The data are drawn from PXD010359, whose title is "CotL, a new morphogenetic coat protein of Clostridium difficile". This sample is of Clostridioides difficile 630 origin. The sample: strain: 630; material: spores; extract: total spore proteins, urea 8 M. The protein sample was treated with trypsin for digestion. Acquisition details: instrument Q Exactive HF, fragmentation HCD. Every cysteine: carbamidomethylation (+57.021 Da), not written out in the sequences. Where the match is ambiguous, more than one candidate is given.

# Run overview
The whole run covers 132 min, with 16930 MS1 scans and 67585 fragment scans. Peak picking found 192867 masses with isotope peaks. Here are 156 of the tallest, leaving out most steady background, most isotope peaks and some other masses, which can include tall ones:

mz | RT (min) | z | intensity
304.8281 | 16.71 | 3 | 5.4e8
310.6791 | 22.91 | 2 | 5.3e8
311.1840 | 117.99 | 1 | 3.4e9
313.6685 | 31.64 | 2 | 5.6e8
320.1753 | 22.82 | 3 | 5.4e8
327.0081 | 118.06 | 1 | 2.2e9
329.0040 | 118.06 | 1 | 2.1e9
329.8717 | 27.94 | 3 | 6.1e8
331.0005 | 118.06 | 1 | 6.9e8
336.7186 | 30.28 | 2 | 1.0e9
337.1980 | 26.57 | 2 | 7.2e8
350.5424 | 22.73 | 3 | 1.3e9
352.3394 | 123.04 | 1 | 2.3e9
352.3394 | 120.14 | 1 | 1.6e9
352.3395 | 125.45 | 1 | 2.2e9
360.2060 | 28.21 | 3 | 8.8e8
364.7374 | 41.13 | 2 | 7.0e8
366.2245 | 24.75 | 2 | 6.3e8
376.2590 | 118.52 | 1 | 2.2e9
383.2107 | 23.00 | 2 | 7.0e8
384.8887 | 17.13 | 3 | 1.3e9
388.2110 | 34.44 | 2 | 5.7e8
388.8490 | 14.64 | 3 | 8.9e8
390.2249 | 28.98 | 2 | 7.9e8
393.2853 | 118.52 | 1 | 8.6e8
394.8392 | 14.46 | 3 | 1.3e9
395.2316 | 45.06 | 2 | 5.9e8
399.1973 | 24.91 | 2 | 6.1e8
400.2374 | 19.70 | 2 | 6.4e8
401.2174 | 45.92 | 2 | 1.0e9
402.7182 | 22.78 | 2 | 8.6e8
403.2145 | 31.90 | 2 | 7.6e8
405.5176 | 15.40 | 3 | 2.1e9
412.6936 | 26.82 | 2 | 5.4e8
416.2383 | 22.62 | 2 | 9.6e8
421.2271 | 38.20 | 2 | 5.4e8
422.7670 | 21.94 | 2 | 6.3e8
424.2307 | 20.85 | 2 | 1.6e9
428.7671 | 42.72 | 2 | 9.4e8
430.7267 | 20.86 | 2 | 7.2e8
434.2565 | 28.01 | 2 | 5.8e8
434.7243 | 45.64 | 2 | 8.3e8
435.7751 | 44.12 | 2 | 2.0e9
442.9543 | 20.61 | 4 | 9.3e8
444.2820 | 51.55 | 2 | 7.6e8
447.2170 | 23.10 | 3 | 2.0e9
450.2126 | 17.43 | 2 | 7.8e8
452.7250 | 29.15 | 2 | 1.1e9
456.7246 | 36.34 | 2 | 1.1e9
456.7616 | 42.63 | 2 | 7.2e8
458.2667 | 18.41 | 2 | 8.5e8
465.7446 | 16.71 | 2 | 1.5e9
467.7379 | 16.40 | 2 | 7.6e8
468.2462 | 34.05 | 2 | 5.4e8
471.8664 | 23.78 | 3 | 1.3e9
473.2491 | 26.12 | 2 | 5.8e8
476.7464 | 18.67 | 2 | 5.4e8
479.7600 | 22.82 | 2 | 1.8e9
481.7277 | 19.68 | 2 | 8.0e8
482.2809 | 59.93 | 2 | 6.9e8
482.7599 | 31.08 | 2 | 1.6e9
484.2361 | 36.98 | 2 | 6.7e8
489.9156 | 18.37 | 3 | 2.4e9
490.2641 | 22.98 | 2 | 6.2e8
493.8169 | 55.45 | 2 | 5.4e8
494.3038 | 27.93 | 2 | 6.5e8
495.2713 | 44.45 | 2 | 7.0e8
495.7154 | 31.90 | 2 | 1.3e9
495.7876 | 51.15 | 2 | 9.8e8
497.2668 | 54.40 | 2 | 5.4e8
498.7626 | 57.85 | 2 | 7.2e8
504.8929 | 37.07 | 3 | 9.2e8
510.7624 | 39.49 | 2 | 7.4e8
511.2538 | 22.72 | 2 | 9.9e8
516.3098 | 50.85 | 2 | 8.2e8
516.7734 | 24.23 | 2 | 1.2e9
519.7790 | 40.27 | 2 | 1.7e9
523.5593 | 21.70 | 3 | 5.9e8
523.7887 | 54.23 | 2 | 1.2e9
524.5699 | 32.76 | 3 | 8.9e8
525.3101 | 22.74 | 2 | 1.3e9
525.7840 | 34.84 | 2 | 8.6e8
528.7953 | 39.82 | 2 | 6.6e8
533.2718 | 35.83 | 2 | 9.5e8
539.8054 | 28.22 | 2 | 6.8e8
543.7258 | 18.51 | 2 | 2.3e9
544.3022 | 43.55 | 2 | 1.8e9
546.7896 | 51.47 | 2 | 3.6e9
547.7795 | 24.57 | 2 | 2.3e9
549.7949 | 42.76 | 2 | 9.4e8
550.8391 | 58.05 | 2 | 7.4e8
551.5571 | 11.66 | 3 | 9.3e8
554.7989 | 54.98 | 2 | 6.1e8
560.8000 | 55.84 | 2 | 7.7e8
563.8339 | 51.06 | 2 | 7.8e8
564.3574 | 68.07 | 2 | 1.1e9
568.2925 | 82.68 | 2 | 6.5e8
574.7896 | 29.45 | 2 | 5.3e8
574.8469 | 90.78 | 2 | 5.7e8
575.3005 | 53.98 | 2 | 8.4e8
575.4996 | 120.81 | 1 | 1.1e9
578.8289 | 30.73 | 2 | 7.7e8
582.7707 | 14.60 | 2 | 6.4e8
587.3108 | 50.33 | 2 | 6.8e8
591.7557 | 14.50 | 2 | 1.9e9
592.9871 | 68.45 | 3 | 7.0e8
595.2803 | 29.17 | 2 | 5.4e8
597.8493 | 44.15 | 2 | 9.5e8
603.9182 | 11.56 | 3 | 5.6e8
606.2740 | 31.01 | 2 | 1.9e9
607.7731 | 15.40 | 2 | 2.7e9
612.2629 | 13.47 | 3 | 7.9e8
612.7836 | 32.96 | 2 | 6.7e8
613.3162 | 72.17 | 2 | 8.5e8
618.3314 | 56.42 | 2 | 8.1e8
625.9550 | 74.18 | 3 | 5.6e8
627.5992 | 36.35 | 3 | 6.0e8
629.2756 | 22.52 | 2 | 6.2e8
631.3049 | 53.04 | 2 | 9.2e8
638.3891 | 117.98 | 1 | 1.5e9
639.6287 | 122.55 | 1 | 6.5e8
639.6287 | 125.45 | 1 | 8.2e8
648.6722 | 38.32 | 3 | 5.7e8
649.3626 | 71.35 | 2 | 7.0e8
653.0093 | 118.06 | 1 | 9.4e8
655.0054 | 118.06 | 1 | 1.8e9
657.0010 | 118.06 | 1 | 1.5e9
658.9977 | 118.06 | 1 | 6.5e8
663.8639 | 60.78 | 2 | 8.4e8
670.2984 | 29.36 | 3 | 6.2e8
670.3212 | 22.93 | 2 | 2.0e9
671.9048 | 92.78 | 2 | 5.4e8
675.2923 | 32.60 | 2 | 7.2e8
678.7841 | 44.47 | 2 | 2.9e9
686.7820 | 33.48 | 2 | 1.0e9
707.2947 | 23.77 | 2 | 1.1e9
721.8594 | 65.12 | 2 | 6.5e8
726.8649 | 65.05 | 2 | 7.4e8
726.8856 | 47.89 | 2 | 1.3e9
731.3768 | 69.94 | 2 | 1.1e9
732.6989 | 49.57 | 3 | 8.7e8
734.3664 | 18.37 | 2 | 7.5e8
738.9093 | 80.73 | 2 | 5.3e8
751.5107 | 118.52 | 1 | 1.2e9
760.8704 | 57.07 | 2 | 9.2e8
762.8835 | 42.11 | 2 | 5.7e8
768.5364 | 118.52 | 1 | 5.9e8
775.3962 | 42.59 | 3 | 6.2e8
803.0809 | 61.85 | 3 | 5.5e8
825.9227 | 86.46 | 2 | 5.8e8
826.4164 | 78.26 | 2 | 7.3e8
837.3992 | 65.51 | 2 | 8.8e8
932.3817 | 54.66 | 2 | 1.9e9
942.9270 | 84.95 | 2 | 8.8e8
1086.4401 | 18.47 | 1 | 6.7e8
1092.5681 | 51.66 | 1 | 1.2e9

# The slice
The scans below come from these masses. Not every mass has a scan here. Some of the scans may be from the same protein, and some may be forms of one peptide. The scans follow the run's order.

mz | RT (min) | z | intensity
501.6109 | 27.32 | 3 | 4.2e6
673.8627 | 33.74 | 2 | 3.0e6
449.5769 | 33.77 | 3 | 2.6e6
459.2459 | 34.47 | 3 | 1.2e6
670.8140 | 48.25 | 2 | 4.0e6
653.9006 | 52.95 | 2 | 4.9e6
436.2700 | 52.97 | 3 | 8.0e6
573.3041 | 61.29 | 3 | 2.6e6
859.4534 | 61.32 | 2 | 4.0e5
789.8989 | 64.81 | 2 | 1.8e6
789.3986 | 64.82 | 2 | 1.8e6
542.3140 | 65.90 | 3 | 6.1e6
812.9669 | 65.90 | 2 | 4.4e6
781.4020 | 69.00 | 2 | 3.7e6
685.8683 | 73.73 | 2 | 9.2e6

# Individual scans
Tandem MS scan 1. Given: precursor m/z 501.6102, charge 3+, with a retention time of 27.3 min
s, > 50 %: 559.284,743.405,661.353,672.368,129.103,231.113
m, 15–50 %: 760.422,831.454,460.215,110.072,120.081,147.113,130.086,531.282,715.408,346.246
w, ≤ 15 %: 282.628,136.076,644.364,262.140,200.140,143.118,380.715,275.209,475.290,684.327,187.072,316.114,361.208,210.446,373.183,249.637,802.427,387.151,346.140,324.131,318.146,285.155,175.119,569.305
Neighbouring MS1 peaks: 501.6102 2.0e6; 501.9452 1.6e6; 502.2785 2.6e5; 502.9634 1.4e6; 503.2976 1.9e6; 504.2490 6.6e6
Sequence: RTDSVLAVGEEAKK, near certain
Peak annotations: 147.113 is y1; 275.209 is y2; 346.246 is y3; 475.290 is y4; 661.353 is y6; 760.422 is y7; 380.715 is y7 2+; 831.454 is y8; 373.183 is b3; 460.215 is b4; 559.284 is b5; 672.368 is b6; 743.405 is b7; 129.103 is y1-H2O; 130.086 is y1-NH3; 715.408 is a7; 187.072 is GE internal; 200.140 is AK internal; 316.114 is GEE internal; 387.151 is GEEA internal

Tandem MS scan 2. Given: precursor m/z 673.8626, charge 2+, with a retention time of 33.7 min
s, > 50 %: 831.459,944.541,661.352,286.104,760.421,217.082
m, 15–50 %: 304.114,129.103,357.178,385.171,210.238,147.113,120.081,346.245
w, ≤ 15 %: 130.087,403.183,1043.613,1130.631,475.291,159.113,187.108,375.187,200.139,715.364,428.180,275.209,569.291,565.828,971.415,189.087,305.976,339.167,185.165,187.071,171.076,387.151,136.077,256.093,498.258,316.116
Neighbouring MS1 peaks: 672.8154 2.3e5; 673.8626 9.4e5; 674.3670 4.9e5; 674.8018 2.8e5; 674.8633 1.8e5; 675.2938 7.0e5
Against scan 1, the neutral mass is about 156.10 Da lighter. The peaks in common include that scan's y1, y2, y3, y4, y6, y7 and y8. Moved by the same mass: scan 1's b3 to 217.082 (b2 here), b4 to 304.114 (b3 here), b5 to 403.183 (b4 here).
Sequence: TDSVLAVGEEAKK, near certain
Peak annotations: 147.113 is y1; 275.209 is y2; 346.245 is y3; 475.291 is y4; 661.352 is y6; 760.421 is y7; 831.459 is y8; 944.541 is y9; 1043.613 is y10; 565.828 is y11 2+; 217.082 is b2; 304.114 is b3; 403.183 is b4; 129.103 is y1-H2O; 130.087 is y1-NH3; 286.104 is b3-H2O; 385.171 is b4-H2O; 498.258 is b5-H2O; 569.291 is b6-H2O; 189.087 is a2; 375.187 is a4; 159.113 is SV-CO internal; 187.071 is GE internal; 187.108 is SV internal; 200.139 is AK internal; 316.116 is GEE internal; 357.178 is AVGE internal; 387.151 is GEEA internal

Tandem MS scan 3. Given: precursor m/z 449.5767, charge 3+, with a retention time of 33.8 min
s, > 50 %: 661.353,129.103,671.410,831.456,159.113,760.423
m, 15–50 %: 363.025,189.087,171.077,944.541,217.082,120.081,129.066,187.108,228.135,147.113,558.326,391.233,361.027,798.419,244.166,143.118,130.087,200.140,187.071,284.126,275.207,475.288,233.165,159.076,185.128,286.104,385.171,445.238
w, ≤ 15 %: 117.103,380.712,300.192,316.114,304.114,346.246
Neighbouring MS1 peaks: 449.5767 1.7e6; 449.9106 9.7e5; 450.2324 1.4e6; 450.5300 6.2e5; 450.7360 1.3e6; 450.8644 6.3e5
The same neutral mass as scan 2, at another charge and at about the same time. Recurring here: that scan's y1, y2, y3, y4, y6, y7, y8 and y9.
Sequence: TDSVLAVGEEAKK, near certain
Peak annotations: 147.113 is y1; 275.207 is y2; 346.246 is y3; 475.288 is y4; 661.353 is y6; 760.423 is y7; 380.712 is y7 2+; 831.456 is y8; 944.541 is y9; 217.082 is b2; 304.114 is b3; 129.103 is y1-H2O; 130.087 is y1-NH3; 286.104 is b3-H2O; 385.171 is b4-H2O; 189.087 is a2; 159.076 is GE-CO internal; 159.113 is SV-CO internal; 185.128 is LA internal; 187.071 is GE internal; 187.108 is SV internal; 200.140 is AK internal; 228.135 is AVG internal; 300.192 is SVL internal; 316.114 is GEE internal

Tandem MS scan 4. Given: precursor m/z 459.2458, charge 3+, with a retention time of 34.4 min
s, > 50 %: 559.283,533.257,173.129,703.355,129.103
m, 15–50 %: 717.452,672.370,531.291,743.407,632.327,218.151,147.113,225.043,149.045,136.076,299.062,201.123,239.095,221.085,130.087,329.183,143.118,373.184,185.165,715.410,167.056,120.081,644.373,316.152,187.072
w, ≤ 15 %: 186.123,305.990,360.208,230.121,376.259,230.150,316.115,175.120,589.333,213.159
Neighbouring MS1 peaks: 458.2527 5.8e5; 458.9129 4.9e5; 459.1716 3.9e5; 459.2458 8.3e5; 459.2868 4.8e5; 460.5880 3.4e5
Sequence: RTDSVLAVGEEAK selected as M+1, near certain
Peak annotations: 147.113 is y1; 218.151 is y2; 533.257 is y5; 632.327 is y6; 373.184 is b3; 559.283 is b5; 672.370 is b6; 743.407 is b7; 129.103 is y1-H2O; 130.087 is y1-NH3; 201.123 is y2-NH3; 329.183 is y3-H2O; 531.291 is a5; 644.373 is a6; 715.410 is a7; 185.165 is VL-CO internal; 187.072 is GE internal; 213.159 is VL internal; 316.115 is GEE internal

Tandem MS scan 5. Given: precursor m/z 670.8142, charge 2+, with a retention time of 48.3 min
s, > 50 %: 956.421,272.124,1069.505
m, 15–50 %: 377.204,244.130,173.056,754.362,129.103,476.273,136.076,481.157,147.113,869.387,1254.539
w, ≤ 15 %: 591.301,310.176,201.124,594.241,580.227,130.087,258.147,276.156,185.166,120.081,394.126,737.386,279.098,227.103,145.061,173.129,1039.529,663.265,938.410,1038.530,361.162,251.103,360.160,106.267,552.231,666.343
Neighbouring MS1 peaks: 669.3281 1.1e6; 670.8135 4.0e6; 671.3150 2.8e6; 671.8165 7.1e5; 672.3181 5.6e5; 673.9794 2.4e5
Sequence: DGVISDYDVTEK, near certain
Peak annotations: 147.113 is y1; 276.156 is y2; 377.204 is y3; 476.273 is y4; 591.301 is y5; 754.362 is y6; 869.387 is y7; 956.421 is y8; 1069.505 is y9; 173.056 is b2; 272.124 is b3; 129.103 is y1-H2O; 130.087 is y1-NH3; 258.147 is y2-H2O; 938.410 is y8-H2O; 145.061 is a2; 244.130 is a3; 173.129 is IS-CO internal; 201.124 is IS internal; 251.103 is DY-CO internal; 279.098 is DY internal; 394.126 is DYD internal; 481.157 is SDYD internal; 136.076 is Y immonium

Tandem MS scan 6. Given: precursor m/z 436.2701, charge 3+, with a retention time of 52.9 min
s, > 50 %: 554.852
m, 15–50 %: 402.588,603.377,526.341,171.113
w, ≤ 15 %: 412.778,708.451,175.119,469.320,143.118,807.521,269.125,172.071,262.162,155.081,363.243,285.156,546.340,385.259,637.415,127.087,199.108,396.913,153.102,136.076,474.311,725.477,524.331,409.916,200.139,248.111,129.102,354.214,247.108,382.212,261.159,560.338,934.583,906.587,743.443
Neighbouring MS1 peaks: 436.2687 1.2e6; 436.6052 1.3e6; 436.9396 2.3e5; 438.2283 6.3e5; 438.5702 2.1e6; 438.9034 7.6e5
Sequence: TPGNIVAIRPLR, near certain
Peak annotations: 175.119 is y1; 385.259 is y3; 725.477 is y6; 363.243 is y6 2+; 412.778 is y7 2+; 469.320 is y8 2+; 526.341 is y9 2+; 554.852 is y10 2+; 603.377 is y11 2+; 402.588 is y11 3+; 199.108 is b2; 524.331 is y4-NH3; 637.415 is y5-NH3; 708.451 is y6-NH3; 807.521 is y7-NH3; 546.340 is y10-NH3 2+; 171.113 is a2; 127.087 is PG-CO internal; 155.081 is PG internal; 172.071 is GN internal; 269.125 is PGN internal; 285.156 is GNI internal

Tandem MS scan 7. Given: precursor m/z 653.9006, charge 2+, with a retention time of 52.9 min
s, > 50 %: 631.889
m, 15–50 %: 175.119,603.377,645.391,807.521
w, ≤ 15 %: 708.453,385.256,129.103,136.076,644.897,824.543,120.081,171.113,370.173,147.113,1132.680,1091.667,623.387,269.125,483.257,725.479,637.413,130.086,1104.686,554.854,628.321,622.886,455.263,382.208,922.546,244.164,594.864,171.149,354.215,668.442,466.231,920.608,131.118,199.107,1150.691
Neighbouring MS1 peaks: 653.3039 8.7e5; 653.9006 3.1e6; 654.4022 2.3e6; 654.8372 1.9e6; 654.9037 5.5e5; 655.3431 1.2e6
The same neutral mass as scan 6, at another charge and at about the same time. Shared peaks include scan 6's b2, y1, y3, y6, y10 2+ and y11 2+.
Sequence: TPGNIVAIRPLR, near certain
Peak annotations: 175.119 is y1; 385.256 is y3; 725.479 is y6; 824.543 is y7; 554.854 is y10 2+; 603.377 is y11 2+; 199.107 is b2; 370.173 is b4; 483.257 is b5; 922.546 is b9; 1132.680 is b11; 637.413 is y5-NH3; 708.453 is y6-NH3; 807.521 is y7-NH3; 920.608 is y8-NH3; 1091.667 is y10-NH3; 594.864 is y11-NH3 2+; 466.231 is b5-NH3; 171.113 is a2; 455.263 is a5; 1104.686 is a11; 644.897 is precursor-H2O 2+; 645.391 is precursor-NH3 2+; 269.125 is PGN internal; 382.208 is PGNI internal

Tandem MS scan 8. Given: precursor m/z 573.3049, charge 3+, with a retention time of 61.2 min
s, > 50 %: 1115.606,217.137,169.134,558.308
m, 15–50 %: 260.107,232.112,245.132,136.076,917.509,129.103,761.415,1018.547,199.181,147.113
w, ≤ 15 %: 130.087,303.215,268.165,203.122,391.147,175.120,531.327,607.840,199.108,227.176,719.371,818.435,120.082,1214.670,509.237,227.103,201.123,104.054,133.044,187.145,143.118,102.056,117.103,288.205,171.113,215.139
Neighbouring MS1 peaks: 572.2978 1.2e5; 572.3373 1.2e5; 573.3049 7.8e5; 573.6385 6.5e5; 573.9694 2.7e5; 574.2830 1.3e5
Sequence: IMVCVPTGVTEVEKR, near certain
Peak annotations: 175.120 is y1; 303.215 is y2; 531.327 is y4; 761.415 is y6; 917.509 is y8; 1018.547 is y9; 1115.606 is y10; 558.308 is y10 2+; 1214.670 is y11; 607.840 is y11 2+; 245.132 is b2; 217.137 is a2; 171.113 is PT-CO internal; 199.108 is PT internal; 201.123 is VT internal; 232.112 is VC-CO internal; 260.107 is VC internal; 391.147 is MVC internal; 102.056 is E immonium; 104.054 is M immonium; 133.044 is C(cam) immonium

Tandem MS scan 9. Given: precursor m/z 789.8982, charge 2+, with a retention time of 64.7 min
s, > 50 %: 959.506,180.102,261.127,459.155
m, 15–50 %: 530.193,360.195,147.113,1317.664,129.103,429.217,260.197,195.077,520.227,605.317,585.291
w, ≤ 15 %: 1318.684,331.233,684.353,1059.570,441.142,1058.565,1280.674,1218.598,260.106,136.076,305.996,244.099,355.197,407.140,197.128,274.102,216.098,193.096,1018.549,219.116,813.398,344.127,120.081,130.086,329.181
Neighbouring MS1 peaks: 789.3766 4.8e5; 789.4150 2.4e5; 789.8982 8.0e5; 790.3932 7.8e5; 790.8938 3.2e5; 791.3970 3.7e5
Sequence: IM(+15.99)VCVPTGVTEVEK selected as M+1, very likely
Peak annotations: 147.113 is y1; 605.317 is y5; 959.506 is y9; 1058.565 is y10; 1218.598 is y11; 1317.664 is y12; 261.127 is b2; 360.195 is b3; 520.227 is b4; 129.103 is y1-H2O; 130.086 is y1-NH3; 197.128 is b2-CH4SO; 355.197 is VPTG internal; 407.140 is M(+15.99)VC internal; 585.291 is PTGVTE internal; 1059.570 is y10 13C

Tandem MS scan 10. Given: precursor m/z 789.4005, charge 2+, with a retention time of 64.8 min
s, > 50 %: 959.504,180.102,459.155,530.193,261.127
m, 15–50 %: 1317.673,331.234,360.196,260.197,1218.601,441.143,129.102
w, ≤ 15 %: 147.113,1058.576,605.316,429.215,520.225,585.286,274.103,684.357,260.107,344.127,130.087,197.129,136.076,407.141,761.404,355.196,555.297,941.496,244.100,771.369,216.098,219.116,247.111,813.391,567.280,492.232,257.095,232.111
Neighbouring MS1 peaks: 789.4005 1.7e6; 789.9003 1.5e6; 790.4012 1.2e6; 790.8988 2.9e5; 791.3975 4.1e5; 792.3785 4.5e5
Sequence: IM(+15.99)VCVPTGVTEVEK, near certain
Peak annotations: 147.113 is y1; 605.316 is y5; 761.404 is y7; 959.504 is y9; 1058.576 is y10; 1218.601 is y11; 1317.673 is y12; 261.127 is b2; 360.196 is b3; 520.225 is b4; 129.102 is y1-H2O; 130.087 is y1-NH3; 941.496 is y9-H2O; 197.129 is b2-CH4SO; 555.297 is b5-CH4SO; 492.232 is a4; 219.116 is M(+15.99)V-CO internal; 232.111 is VC-CO internal; 247.111 is M(+15.99)V internal; 260.107 is VC internal; 355.196 is VPTG internal; 407.141 is M(+15.99)VC internal; 585.286 is PTGVTE internal

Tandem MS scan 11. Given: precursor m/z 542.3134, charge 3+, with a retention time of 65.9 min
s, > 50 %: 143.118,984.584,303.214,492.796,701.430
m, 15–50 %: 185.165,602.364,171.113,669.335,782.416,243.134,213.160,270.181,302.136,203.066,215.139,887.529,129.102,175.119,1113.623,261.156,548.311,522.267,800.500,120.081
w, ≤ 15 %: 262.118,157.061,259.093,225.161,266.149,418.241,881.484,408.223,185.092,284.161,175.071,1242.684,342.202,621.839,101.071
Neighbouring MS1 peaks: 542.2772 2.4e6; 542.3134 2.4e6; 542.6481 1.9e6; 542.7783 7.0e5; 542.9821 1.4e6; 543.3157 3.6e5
Sequence: GIVLEEPSVVAIDKR, near certain
Peak annotations: 175.119 is y1; 303.214 is y2; 418.241 is y3; 602.364 is y5; 701.430 is y6; 800.500 is y7; 887.529 is y8; 984.584 is y9; 492.796 is y9 2+; 1113.623 is y10; 621.839 is y11 2+; 171.113 is b2; 270.181 is b3; 548.311 is y10-H2O 2+; 143.118 is a2; 185.092 is PS internal; 185.165 is IV-CO internal; 213.160 is IV internal; 215.139 is LE-CO internal; 243.134 is LE internal; 259.093 is EE internal; 266.149 is PSV-H2O internal; 284.161 is PSV internal; 342.202 is VLE internal

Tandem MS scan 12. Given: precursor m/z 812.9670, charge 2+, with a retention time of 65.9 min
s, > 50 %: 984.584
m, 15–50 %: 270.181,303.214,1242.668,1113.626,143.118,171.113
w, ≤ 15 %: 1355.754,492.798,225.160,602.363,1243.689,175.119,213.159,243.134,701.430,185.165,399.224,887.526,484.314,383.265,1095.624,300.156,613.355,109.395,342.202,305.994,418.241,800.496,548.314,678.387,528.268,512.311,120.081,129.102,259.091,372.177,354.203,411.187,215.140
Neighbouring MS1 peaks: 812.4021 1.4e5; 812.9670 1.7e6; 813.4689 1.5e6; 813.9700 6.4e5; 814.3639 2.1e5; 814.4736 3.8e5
Same neutral mass as scan 11, in a different charge state and at about the same time. Recurring here: scan 11's y3, y5, y6, y7, y8, y9, y9 2+ and y10.
Sequence: GIVLEEPSVVAIDKR, near certain
Peak annotations: 175.119 is y1; 303.214 is y2; 418.241 is y3; 602.363 is y5; 701.430 is y6; 800.496 is y7; 887.526 is y8; 984.584 is y9; 492.798 is y9 2+; 1113.626 is y10; 1242.668 is y11; 1355.754 is y12; 678.387 is y12 2+; 171.113 is b2; 270.181 is b3; 383.265 is b4; 512.311 is b5; 1095.624 is y10-H2O; 548.314 is y10-H2O 2+; 143.118 is a2; 484.314 is a5; 185.165 is IV-CO internal; 213.159 is IV internal; 215.140 is LE-CO internal; 243.134 is LE internal; 259.091 is EE internal; 300.156 is AID internal; 342.202 is VLE internal; 372.177 is LEE internal; 399.224 is VAID internal

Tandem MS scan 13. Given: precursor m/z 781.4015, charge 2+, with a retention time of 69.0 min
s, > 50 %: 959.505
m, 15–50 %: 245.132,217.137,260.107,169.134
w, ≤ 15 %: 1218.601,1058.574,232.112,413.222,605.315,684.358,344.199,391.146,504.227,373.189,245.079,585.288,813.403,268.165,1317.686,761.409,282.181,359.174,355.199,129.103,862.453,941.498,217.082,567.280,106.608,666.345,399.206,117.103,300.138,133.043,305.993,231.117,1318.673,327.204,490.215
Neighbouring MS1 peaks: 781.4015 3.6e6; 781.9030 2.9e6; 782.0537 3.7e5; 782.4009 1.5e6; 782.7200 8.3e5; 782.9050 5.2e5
Against scan 10, this peptide measures about 16.00 Da lighter. The peaks in common include scan 10's y5, y7, y9, y10, y11 and y12. Moved by the same mass: that scan's b2 to 245.132, b3 to 344.199, b4 to 504.227.
Sequence: IMVCVPTGVTEVEK, near certain
Peak annotations: 605.315 is y5; 761.409 is y7; 862.453 is y8; 959.505 is y9; 1058.574 is y10; 1218.601 is y11; 1317.686 is y12; 245.132 is b2; 344.199 is b3; 504.227 is b4; 129.103 is y1-H2O; 941.498 is y9-H2O; 585.288 is b5-H2O; 217.137 is a2; 231.117 is MV internal; 232.112 is VC-CO internal; 260.107 is VC internal; 355.199 is VPTG internal; 359.174 is VCV internal; 391.146 is MVC internal; 490.215 is MVCV internal; 133.043 is C(cam) immonium

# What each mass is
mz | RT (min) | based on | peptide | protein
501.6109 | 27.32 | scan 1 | RTDSVLAVGEEAKK | mreB1
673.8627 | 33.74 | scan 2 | TDSVLAVGEEAKK | mreB1
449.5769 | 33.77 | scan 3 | TDSVLAVGEEAKK | mreB1
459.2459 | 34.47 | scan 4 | RTDSVLAVGEEAK selected as M+1 | mreB1
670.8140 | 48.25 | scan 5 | DGVISDYDVTEK | mreB1
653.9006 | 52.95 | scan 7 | TPGNIVAIRPLR | mreB1
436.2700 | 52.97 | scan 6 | TPGNIVAIRPLR | mreB1
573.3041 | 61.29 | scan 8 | IMVCVPTGVTEVEKR | mreB1
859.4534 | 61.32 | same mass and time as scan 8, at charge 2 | IMVCVPTGVTEVEKR | mreB1
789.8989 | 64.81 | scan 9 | IM(+15.99)VCVPTGVTEVEK selected as M+1 | mreB1
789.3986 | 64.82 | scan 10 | IM(+15.99)VCVPTGVTEVEK | mreB1
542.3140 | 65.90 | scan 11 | GIVLEEPSVVAIDKR | mreB1
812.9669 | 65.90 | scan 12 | GIVLEEPSVVAIDKR | mreB1
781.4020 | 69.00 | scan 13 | IMVCVPTGVTEVEK | mreB1
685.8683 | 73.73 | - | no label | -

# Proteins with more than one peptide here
- Scans 1, 2, 3, 4, 5, 6, 7, 8, 9, 10, 11, 12 and 13: 8 peptides of Cell shape-determining protein MreB (mreB1, Q18CM0). These scans cover residues 23-50, 55-78 and 101-115 of its 339 residues.